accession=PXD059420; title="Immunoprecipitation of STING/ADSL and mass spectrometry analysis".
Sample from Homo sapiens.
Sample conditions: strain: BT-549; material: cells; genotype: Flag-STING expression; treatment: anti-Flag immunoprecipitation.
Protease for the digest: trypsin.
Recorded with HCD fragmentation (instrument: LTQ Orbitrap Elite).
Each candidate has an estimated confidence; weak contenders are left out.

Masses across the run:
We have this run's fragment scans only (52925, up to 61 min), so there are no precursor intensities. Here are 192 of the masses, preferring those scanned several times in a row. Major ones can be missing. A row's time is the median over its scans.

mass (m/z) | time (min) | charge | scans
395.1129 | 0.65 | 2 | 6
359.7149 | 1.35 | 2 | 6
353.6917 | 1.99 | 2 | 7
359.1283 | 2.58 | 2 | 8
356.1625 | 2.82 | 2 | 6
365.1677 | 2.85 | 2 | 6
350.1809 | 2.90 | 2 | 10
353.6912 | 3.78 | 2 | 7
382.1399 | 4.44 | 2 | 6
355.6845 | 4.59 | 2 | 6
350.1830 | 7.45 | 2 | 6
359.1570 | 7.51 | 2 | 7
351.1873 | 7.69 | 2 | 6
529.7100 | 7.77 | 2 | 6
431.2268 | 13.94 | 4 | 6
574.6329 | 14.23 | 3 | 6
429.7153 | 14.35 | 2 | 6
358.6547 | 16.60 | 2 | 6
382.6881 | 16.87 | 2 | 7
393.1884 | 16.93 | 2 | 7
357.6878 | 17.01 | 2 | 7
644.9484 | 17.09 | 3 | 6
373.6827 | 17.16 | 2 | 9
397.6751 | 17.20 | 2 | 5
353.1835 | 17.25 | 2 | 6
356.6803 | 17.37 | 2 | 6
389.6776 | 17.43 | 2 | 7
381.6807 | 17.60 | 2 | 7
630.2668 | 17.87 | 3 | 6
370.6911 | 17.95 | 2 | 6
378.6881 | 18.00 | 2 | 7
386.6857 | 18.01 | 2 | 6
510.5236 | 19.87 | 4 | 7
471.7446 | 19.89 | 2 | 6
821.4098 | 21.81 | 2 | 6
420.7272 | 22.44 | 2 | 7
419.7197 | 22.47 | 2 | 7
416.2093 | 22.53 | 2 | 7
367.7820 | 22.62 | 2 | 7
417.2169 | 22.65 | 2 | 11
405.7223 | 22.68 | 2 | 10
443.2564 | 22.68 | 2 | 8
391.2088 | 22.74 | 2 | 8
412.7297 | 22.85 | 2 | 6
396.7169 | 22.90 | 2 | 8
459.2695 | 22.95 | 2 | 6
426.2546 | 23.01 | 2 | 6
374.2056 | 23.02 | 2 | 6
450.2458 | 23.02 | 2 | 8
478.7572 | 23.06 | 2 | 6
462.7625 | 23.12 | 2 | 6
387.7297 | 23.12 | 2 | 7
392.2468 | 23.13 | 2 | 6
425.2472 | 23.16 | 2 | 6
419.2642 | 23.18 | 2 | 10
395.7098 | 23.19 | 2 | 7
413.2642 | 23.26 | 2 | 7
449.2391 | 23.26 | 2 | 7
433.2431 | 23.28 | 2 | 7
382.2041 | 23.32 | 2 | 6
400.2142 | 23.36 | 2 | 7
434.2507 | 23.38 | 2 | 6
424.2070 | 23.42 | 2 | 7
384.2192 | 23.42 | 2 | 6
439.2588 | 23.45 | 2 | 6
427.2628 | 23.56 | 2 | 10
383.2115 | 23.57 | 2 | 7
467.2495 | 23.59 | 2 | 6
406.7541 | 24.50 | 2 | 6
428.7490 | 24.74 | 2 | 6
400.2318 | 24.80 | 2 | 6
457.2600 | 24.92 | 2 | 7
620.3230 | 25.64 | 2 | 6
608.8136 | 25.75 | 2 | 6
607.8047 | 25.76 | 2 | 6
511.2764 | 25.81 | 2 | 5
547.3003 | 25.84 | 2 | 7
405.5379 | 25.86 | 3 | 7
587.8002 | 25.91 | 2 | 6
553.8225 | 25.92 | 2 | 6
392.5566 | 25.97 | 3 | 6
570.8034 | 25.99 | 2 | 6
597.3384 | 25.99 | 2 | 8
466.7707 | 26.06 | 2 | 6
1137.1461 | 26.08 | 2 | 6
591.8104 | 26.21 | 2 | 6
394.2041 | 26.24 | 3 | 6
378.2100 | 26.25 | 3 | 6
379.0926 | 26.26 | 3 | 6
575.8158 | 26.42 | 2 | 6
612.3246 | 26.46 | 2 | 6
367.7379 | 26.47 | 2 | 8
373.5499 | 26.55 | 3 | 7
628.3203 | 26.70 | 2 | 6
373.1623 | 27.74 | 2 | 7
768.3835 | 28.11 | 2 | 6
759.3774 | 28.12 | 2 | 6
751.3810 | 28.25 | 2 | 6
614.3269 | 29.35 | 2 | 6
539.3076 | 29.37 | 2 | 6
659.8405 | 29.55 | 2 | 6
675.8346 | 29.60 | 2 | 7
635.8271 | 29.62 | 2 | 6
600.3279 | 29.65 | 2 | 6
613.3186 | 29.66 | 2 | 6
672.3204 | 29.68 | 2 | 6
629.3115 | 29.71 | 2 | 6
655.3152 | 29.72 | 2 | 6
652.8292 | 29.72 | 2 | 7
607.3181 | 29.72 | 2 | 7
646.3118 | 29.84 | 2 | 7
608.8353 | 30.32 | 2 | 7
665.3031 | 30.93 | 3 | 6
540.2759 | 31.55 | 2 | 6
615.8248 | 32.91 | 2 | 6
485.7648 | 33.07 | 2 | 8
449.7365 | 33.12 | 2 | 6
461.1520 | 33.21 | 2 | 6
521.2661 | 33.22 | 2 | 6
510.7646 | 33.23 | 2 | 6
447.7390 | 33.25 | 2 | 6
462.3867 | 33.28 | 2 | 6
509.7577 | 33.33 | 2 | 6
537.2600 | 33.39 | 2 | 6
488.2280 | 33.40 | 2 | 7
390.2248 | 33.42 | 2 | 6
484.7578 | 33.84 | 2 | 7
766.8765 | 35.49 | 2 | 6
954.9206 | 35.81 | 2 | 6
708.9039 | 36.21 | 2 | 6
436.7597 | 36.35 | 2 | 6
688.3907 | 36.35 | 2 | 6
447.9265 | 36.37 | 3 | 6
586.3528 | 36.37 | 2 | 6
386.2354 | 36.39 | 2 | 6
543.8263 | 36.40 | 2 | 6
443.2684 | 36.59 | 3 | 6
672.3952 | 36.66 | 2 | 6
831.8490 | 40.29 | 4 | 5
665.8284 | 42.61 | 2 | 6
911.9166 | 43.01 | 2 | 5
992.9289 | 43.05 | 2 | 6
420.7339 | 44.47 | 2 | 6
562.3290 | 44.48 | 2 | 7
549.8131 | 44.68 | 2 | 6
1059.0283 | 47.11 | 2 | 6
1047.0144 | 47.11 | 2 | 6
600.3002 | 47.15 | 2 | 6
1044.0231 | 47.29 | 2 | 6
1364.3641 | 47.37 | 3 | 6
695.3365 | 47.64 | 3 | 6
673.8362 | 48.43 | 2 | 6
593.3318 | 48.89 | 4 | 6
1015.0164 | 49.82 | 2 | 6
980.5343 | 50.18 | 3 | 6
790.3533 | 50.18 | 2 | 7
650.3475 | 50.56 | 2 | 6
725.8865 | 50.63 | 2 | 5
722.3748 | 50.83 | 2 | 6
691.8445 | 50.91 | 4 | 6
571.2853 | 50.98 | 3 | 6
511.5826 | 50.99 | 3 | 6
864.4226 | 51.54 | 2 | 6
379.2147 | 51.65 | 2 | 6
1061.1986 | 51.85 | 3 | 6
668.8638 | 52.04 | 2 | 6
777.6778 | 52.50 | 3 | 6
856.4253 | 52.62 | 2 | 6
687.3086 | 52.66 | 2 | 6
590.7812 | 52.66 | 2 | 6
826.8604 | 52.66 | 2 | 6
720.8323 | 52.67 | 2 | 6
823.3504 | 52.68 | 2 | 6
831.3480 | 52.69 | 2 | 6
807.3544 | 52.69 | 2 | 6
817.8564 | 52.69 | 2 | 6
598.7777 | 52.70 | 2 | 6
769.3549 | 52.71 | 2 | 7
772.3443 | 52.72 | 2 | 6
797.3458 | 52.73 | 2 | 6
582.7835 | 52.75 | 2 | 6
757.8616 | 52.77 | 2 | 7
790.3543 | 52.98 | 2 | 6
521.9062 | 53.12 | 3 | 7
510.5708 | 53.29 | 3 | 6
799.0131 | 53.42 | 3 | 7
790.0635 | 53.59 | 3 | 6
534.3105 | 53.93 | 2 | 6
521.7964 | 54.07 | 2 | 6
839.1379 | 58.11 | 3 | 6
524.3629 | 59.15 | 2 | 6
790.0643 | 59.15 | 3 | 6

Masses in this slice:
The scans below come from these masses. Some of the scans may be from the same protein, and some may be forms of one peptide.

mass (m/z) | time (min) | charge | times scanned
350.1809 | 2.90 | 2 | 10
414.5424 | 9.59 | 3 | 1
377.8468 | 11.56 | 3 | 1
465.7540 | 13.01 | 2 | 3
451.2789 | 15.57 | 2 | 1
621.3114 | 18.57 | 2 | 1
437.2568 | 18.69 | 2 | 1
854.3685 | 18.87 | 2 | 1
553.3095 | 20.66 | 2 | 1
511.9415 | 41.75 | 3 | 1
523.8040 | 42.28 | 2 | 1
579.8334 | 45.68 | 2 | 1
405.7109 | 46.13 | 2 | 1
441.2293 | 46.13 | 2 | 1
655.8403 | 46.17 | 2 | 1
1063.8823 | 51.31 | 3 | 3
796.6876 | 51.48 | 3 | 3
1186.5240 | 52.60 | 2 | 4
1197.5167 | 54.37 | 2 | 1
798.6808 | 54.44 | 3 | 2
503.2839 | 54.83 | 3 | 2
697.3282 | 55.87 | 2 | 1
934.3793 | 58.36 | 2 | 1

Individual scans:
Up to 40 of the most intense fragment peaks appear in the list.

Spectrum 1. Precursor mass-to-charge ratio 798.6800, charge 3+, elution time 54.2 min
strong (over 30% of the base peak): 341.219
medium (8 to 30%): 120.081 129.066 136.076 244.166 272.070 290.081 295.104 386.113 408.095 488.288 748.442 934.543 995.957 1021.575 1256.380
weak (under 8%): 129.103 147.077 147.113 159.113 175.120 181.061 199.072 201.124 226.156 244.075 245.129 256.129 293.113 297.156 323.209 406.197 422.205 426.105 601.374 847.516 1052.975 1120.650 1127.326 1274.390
Ions assigned: 147.113 (y1 +K), 244.166 (y2 +P), 341.219 (y3 +P), 488.288 (y4 +F), 601.374 (y5 +I), 748.442 (y6 +F), 847.516 (y7 +V), 934.543 (y8 +S), 1021.575 (y9 +S), 1120.650 (y10 +V), 995.957 (y18²⁺), 1052.975 (y19²⁺ +N), 290.081 (b2 +EC[+57.0215]), 1274.390 (b11), 129.103 (y1-H2O), 226.156 (y2-H2O), 323.209 (y3-H2O), 272.070 (b2-H2O), 386.113 (b3-H2O), 1256.380 (b11-H2O), 245.129 (FP internal), 120.081 (F immonium)
Proposed peptides:
  EC[+57.0215]NPC[+57.0215]GC[+57.0215]TGSEVSSVFIFPPK + a sodium ion in place of a proton (+21.982 Da) (site open) [0.90]

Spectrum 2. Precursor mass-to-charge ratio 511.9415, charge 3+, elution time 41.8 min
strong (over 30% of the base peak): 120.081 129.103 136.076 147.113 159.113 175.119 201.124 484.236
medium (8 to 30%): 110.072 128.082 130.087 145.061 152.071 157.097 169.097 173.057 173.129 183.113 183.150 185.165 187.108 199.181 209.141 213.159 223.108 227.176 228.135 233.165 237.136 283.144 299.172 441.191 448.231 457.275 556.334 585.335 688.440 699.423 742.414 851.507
Ions assigned: 147.113 (y1 +K), 688.440 (y6), 851.507 (y7 +Y), 556.334 (y9²⁺ +FL), 173.057 (b2 +DG), 129.103 (y1-H2O), 130.087 (y1-NH3), 145.061 (a2), 120.081 (F immonium), 136.076 (Y immonium)
Proposed peptides:
  DGSYFLYSKLNVK [0.85]
  something else [0.15]

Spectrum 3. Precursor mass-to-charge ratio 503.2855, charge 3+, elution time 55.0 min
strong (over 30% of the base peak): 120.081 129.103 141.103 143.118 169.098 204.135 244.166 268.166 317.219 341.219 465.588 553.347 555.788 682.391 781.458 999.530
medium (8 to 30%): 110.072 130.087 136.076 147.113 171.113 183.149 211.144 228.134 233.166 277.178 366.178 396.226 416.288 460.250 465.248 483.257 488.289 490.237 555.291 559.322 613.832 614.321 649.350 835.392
Ions assigned: 147.113 (y1 +K), 268.166 (y4²⁺ +IQF), 682.391 (y5 +F), 649.350 (y10²⁺), 465.588 (y11³⁺ +P), 211.144 (b2 +IP), 465.248 (b4 +TH[+15.9949]), 129.103 (y1-H2O), 130.087 (y1-NH3), 183.149 (a2), 110.072 (H immonium), 120.081 (F immonium)
Proposed peptides:
  IPTH[+15.9949]LFTFIQFK [0.40]
  something else [0.60]

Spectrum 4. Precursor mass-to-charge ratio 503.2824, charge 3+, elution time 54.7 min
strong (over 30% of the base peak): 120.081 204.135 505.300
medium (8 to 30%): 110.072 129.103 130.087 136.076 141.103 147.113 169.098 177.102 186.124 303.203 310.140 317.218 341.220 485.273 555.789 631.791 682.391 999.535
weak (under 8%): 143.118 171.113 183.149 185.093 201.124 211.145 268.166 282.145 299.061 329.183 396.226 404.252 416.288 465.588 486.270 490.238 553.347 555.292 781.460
Ions assigned: 147.113 (y1 +K), 268.166 (y4²⁺ +IQF), 682.391 (y5 +F), 465.588 (y11³⁺), 211.145 (b2 +IP), 129.103 (y1-H2O), 130.087 (y1-NH3), 183.149 (a2), 110.072 (H immonium), 120.081 (F immonium)
Proposed peptides:
  IPTH[+15.9949]LFTFIQFK [0.35]
  LTRHMKTHGQIGK at M+1 [0.20]
  something else [0.45]

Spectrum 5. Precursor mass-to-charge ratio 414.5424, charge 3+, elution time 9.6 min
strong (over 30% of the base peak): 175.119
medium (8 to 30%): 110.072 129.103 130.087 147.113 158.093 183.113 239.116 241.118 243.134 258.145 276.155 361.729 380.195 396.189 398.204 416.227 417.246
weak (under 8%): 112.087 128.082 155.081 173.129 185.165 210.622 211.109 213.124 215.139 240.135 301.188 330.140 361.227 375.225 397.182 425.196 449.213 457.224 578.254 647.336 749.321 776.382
Ions assigned: 147.113 (y1 +K), 276.155 (y2 +E), 375.225 (y3 +V), 647.336 (y6 +GNT), 776.382 (y7 +E), 457.224 (y8²⁺ +H), 129.103 (y1-H2O), 130.087 (y1-NH3), 258.145 (y2-H2O), 211.109 (b2-NH3), 449.213 (b4-NH3), 578.254 (b5-NH3), 749.321 (b7-NH3), 425.196 (b8-H2O²⁺), 301.188 (a3), 110.072 (H immonium)
Proposed peptides:
  QVTHEGNTVEK [0.99]

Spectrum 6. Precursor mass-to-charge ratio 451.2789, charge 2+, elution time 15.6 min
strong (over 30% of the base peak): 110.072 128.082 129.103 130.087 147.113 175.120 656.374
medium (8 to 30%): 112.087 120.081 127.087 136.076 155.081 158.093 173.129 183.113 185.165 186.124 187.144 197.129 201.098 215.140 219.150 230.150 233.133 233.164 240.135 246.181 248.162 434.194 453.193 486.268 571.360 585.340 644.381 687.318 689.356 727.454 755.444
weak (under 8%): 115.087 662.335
Ions assigned: 147.113 (y1 +K), 246.181 (y2 +V), 486.268 (b4), 585.340 (b5 +V), 656.374 (b6 +A), 755.444 (b7 +V), 129.103 (y1-H2O), 130.087 (y1-NH3), 112.087 (R-NH3 immonium)
Proposed peptides:
  RTLDVAVK [0.98]

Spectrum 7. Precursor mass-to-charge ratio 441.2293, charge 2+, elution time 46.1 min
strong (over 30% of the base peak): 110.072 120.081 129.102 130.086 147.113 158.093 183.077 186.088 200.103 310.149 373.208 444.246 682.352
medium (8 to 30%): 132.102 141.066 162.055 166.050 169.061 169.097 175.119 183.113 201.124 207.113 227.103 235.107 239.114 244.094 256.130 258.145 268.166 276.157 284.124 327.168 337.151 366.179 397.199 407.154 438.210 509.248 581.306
Ions assigned: 147.113 (y1 +K), 276.157 (y2 +E), 373.208 (y3 +P), 444.246 (y4 +A), 581.306 (y5 +H), 682.352 (y6 +T), 200.103 (b2 +AQ), 438.210 (b4 +TH), 509.248 (b5 +A), 129.102 (y1-H2O), 130.086 (y1-NH3), 258.145 (y2-H2O), 397.199 (y7-NH3²⁺), 183.077 (b2-NH3), 284.124 (b3-NH3), 169.097 (AP internal), 227.103 (PE internal), 239.114 (TH internal), 310.149 (THA internal), 110.072 (H immonium)
Proposed peptides:
  AQTHAPEK [0.99]

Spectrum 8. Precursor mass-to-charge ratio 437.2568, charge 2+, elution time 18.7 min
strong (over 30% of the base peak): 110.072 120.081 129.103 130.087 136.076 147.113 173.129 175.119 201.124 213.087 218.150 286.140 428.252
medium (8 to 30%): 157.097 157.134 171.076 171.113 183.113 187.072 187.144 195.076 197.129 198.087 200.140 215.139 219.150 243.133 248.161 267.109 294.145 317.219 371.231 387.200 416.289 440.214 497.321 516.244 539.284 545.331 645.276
Ions assigned: 147.113 (y1 +K), 218.150 (y2 +A), 317.219 (y3 +V), 416.289 (y4 +V), 545.331 (y5 +E), 129.103 (y1-H2O), 130.087 (y1-NH3), 200.140 (y2-H2O), 201.124 (y2-NH3), 198.087 (b2-H2O), 440.214 (b4-H2O), 539.284 (b5-H2O), 428.252 (prec-H2O²⁺)
Proposed peptides:
  QSLEVVAK [0.99]

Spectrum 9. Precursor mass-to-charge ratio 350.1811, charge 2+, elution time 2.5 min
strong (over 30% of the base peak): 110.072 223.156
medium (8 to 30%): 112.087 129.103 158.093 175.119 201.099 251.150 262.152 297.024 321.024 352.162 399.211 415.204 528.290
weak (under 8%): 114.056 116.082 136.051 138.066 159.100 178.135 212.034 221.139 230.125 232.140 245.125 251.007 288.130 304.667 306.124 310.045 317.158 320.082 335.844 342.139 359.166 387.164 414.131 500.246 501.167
Ions assigned: nothing assigned
Proposed peptides: no reliable match

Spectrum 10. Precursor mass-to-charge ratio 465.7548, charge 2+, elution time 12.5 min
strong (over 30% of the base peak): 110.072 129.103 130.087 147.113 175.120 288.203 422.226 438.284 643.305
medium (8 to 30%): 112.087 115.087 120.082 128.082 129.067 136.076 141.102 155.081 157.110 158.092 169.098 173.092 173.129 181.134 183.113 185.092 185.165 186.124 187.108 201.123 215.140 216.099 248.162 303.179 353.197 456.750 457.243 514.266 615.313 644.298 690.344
Ions assigned: 175.120 (y1 +R), 288.203 (y2 +L), 514.266 (b4), 643.305 (b5 +E), 157.110 (y1-H2O), 158.092 (y1-NH3), 615.313 (a5), 456.750 (prec-H2O²⁺), 457.243 (prec-NH3²⁺), 112.087 (R-NH3 immonium)
Proposed peptides:
  REVEELR [0.90]

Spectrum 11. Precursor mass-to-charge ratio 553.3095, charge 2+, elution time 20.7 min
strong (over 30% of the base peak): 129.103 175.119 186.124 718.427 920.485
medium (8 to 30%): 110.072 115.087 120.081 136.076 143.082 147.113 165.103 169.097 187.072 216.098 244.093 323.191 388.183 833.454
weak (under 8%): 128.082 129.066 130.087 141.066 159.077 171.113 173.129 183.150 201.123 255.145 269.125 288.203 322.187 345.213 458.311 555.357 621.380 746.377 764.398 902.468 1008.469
Ions assigned: 175.119 (y1 +R), 288.203 (y2 +I), 458.311 (y4 +GI), 621.380 (y5 +Y), 718.427 (y6 +P), 833.454 (y7 +D), 920.485 (y8 +S), 186.124 (b2 +GK), 388.183 (b4 +SD), 902.468 (y8-H2O), 169.097 (b2-NH3), 255.145 (b3-H2O), 171.113 (GI internal), 136.076 (Y immonium)
Proposed peptides:
  GKSDPYGIIR [0.99]

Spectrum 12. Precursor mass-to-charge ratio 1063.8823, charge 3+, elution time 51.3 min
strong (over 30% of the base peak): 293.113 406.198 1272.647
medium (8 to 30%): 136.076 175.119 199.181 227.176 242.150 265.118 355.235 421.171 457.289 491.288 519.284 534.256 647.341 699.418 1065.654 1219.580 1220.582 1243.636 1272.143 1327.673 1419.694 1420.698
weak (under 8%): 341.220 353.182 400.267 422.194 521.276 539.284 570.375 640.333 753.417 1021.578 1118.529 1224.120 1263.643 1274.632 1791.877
Ions assigned: nothing assigned
Proposed peptides: no reliable match

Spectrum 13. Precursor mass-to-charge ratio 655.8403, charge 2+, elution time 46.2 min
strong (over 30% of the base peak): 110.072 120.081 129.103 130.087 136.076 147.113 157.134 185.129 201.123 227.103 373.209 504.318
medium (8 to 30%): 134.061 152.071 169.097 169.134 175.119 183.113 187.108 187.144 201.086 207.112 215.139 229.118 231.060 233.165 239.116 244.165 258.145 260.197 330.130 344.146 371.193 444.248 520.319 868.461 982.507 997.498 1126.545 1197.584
Ions assigned: 147.113 (y1 +K), 260.197 (y2 +I), 520.319 (y4 +P[+15.9949]F), 868.461 (y7 +SNF), 997.498 (y8 +E), 1126.545 (y9 +E), 1197.584 (y10 +A), 185.129 (b2 +IA), 129.103 (y1-H2O), 130.087 (y1-NH3), 157.134 (a2), 330.130 (AEE internal), 120.081 (F immonium)
Proposed peptides:
  IAEESNFP[+15.9949]FIK [0.65]
  something else [0.35]

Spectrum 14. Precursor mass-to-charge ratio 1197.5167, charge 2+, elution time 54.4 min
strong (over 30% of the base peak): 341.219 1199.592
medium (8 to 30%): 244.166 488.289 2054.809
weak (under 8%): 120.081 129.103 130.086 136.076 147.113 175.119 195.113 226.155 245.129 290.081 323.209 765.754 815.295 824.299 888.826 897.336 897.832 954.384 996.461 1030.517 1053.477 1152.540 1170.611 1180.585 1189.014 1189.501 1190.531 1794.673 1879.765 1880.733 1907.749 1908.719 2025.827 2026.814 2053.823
Ions assigned: 147.113 (y1 +K), 244.166 (y2 +P), 341.219 (y3 +P), 488.289 (y4 +F), 290.081 (b2 +EC[+57.0215]), 2053.823 (b18), 129.103 (y1-H2O), 130.086 (y1-NH3), 226.155 (y2-H2O), 323.209 (y3-H2O), 2025.827 (a18), 195.113 (PP internal), 245.129 (FP internal), 120.081 (F immonium)
Proposed peptides:
  EC[+57.0215]NPC[+57.0215]GC[+57.0215]TGSEVSSVFIFPPK and a sodium ion in place of a proton (+21.982 Da), position not fixed by the fragments [0.40]
  something else [0.60]

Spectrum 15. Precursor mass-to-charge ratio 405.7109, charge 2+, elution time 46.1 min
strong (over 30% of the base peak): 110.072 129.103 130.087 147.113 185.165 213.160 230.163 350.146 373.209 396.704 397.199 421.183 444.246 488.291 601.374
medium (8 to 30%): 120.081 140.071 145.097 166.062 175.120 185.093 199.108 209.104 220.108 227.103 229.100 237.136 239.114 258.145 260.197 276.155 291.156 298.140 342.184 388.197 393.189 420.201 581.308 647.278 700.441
Compared with scan 7, this peptide measures about 71.04 Da lighter. Recurring here: scan 7's y1, y2, y3, y4 and y5.
Ions assigned: 147.113 (y1 +K), 276.155 (y2 +E), 373.209 (y3 +P), 444.246 (y4 +A), 581.308 (y5 +H), 291.156 (y5²⁺), 129.103 (y1-H2O), 130.087 (y1-NH3), 258.145 (y2-H2O), 350.146 (b3-NH3), 420.201 (b4-H2O), 421.183 (b4-NH3), 647.278 (b6-NH3), 396.704 (prec-H2O²⁺), 397.199 (prec-NH3²⁺), 199.108 (PE-CO internal), 209.104 (HA internal), 227.103 (PE internal), 239.114 (TH internal), 298.140 (APE internal), 110.072 (H immonium)
Proposed peptides:
  QTHAPEK [0.99]

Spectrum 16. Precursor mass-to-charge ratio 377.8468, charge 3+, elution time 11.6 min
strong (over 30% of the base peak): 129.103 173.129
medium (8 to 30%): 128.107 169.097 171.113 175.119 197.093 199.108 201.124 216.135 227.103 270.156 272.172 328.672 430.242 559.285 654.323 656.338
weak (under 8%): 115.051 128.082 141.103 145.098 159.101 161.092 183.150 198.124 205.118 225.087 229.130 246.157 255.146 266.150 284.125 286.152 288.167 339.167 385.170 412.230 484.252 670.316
Ions assigned: nothing assigned
Proposed peptides: no reliable match

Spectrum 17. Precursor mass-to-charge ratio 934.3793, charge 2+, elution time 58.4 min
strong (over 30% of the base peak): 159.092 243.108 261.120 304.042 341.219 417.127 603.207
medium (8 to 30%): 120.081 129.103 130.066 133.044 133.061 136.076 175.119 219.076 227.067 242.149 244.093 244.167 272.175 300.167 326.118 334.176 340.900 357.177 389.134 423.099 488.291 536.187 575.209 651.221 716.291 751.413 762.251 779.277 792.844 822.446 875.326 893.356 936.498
Ions assigned: nothing assigned
Proposed peptides: no confident match

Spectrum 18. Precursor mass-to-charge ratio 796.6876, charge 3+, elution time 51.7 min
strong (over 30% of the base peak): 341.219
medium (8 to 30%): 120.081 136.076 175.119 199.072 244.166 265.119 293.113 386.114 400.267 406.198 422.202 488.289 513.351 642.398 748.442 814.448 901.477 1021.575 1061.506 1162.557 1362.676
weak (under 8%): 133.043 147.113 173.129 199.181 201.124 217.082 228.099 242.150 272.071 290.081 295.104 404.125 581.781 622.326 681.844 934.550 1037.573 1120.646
Ions assigned: nothing assigned
Proposed peptides: unidentified

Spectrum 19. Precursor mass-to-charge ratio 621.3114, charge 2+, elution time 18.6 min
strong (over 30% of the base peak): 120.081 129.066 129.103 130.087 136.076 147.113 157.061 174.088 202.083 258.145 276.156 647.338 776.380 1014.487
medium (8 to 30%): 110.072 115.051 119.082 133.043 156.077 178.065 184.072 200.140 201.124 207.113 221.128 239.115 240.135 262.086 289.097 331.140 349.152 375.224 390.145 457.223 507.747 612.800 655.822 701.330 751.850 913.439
Same neutral mass as scan 5, in a different charge state, but 9 min later. Recurring here: that scan's y1, y2, y3, y6, y7 and y8²⁺.
Ions assigned: 147.113 (y1 +K), 276.156 (y2 +E), 375.224 (y3 +V), 647.338 (y6 +GNT), 776.380 (y7 +E), 913.439 (y8 +H), 457.223 (y8²⁺), 1014.487 (y9 +T), 507.747 (y9²⁺), 129.103 (y1-H2O), 130.087 (y1-NH3), 258.145 (y2-H2O), 200.140 (a2), 612.800 (prec-NH3²⁺), 110.072 (H immonium)
Proposed peptides:
  QVTHEGNTVEK [0.99]

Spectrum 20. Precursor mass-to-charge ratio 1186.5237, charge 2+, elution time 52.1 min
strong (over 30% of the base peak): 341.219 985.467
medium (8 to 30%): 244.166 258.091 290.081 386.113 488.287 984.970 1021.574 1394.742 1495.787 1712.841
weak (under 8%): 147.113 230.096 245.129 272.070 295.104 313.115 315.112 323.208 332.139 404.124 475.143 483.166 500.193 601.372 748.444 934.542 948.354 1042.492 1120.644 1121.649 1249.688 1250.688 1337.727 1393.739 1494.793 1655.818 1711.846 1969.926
Compared with scan 1, this peptide measures about 21.99 Da lighter. Recurring here: scan 1's y2, y3, y4, y5, y6, y8, y9 and y10. Shifted by that mass, divided by the ion's charge: scan 1's y18²⁺ to 984.970.
Ions assigned: 147.113 (y1 +K), 244.166 (y2 +P), 341.219 (y3 +P), 488.287 (y4 +F), 601.372 (y5 +I), 748.444 (y6 +F), 934.542 (y8 +SV), 1021.574 (y9 +S), 1120.644 (y10 +V), 1249.688 (y11 +E), 1393.739 (y13 +GS), 1494.793 (y14 +T), 1711.846 (y16 +GC[+57.0215]), 984.970 (y18²⁺ +PC[+57.0215]), 290.081 (b2 +EC[+57.0215]), 404.124 (b3 +N), 323.208 (y3-H2O), 272.070 (b2-H2O), 386.113 (b3-H2O), 483.166 (b4-H2O), 230.096 (PC[+57.0215]-CO internal), 245.129 (FP internal), 258.091 (PC[+57.0215] internal), 315.112 (PC[+57.0215]G internal), 475.143 (PC[+57.0215]GC[+57.0215] internal), 1121.649 (y10 isotope), 1250.688 (y11 isotope), 1394.742 (y13 isotope), 1495.787 (y14 isotope)
Proposed peptides:
  EC[+57.0215]NPC[+57.0215]GC[+57.0215]TGSEVSSVFIFPPK [0.99]

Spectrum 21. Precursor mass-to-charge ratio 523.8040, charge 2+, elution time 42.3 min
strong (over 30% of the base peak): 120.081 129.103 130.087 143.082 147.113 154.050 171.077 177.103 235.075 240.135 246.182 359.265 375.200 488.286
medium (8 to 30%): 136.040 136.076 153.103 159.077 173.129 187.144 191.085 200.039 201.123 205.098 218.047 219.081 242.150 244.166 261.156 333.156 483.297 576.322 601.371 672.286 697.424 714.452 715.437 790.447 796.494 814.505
Ions assigned: 147.113 (y1 +K), 261.156 (y2 +N), 375.200 (y3 +N), 488.286 (y4 +L), 601.371 (y5 +L), 714.452 (y6 +L), 205.098 (b2 +GF), 333.156 (b3 +Q), 129.103 (y1-H2O), 130.087 (y1-NH3), 697.424 (y6-NH3), 177.103 (a2), 120.081 (F immonium)
Proposed peptides:
  GFQLLLNNK [0.99]

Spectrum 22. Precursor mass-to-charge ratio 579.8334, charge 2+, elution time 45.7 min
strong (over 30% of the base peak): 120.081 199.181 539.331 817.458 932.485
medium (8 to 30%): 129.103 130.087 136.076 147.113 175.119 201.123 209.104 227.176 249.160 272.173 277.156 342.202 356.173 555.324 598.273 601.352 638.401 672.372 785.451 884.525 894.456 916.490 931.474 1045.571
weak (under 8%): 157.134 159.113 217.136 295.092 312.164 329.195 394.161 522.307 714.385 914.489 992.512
Ions assigned: nothing assigned
Proposed peptides: unidentified

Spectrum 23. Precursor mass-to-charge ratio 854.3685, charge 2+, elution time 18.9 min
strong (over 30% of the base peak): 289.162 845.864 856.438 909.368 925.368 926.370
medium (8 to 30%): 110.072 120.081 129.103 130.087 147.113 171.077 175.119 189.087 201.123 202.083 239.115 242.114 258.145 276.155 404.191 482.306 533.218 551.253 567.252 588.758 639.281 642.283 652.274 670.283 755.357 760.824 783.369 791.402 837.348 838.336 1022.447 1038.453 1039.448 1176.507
Ions assigned: nothing assigned
Proposed peptides: none found

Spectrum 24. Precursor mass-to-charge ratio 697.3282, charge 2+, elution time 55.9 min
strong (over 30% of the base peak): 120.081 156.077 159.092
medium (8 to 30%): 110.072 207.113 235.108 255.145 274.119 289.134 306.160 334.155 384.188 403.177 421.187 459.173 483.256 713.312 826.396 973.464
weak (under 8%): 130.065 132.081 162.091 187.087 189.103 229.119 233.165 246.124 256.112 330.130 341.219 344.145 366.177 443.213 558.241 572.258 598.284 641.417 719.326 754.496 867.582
Ions assigned: 156.077 (y1 +H), 255.145 (y2 +V), 384.188 (y3 +E), 483.256 (y4 +V), 598.284 (y5 +D), 713.312 (y6 +D), 826.396 (y7 +I), 973.464 (y8 +F), 235.108 (b2 +FS), 421.187 (b3 +W), 366.177 (y3-H2O), 403.177 (b3-H2O), 207.113 (a2), 229.119 (ID internal), 246.124 (SW-CO internal), 274.119 (SW internal), 306.160 (WF-CO internal), 330.130 (DDV internal), 334.155 (WF internal), 344.145 (IDD internal), 443.213 (IDDV internal), 459.173 (DDVE internal), 110.072 (H immonium), 120.081 (F immonium), 159.092 (W immonium)
Proposed peptides:
  FSWFIDDVEVH [0.99]

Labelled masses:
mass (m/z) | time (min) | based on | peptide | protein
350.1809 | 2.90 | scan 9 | not assigned | -
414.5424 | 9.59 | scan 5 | QVTHEGNTVEK | -
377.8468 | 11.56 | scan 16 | not assigned | -
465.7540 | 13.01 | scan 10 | REVEELR | RMDN3 (or a close relative)
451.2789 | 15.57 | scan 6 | RTLDVAVK | ESYT2
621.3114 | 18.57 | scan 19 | QVTHEGNTVEK | -
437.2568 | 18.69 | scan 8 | QSLEVVAK | XPO6
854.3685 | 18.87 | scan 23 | not assigned | -
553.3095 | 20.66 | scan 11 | GKSDPYGIIR | ESYT2
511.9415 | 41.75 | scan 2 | DGSYFLYSKLNVK | -
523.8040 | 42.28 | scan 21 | GFQLLLNNK | RMDN3
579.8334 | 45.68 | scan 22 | not assigned | -
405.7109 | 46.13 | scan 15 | QTHAPEK | -
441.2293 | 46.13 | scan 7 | AQTHAPEK | -
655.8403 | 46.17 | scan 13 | IAEESNFP[+15.9949]FIK (uncertain) | NSF, if the peptide is right
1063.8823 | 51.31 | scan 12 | not assigned | -
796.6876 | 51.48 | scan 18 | not assigned | -
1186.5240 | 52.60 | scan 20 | EC[+57.0215]NPC[+57.0215]GC[+57.0215]TGSEVSSVFIFPPK | -
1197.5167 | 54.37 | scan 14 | EC[+57.0215]NPC[+57.0215]GC[+57.0215]TGSEVSSVFIFPPK and a sodium ion in place of a proton (+21.982 Da), position not fixed by the fragments (only a guess) | -
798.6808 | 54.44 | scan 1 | EC[+57.0215]NPC[+57.0215]GC[+57.0215]TGSEVSSVFIFPPK with a sodium ion in place of a proton (+21.982 Da) (unlocalised) | -
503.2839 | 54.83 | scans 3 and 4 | IPTH[+15.9949]LFTFIQFK (only a guess) | RO60, if the peptide is right
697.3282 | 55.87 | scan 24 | FSWFIDDVEVH | -
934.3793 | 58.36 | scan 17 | not assigned | -

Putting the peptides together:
- Scans 6 and 11: 2 peptides of Extended synaptotagmin-2 (ESYT2, A0FGR8). These scans cover residues 410-419 and 868-875 of its 921 residues.
- Scans 10 and 21: 2 peptides of Regulator of microtubule dynamics protein 3 (RMDN3, Q96TC7). These scans cover residues 106-112 and 259-267 of its 470 residues. 1 of the peptides could also come from a close relative.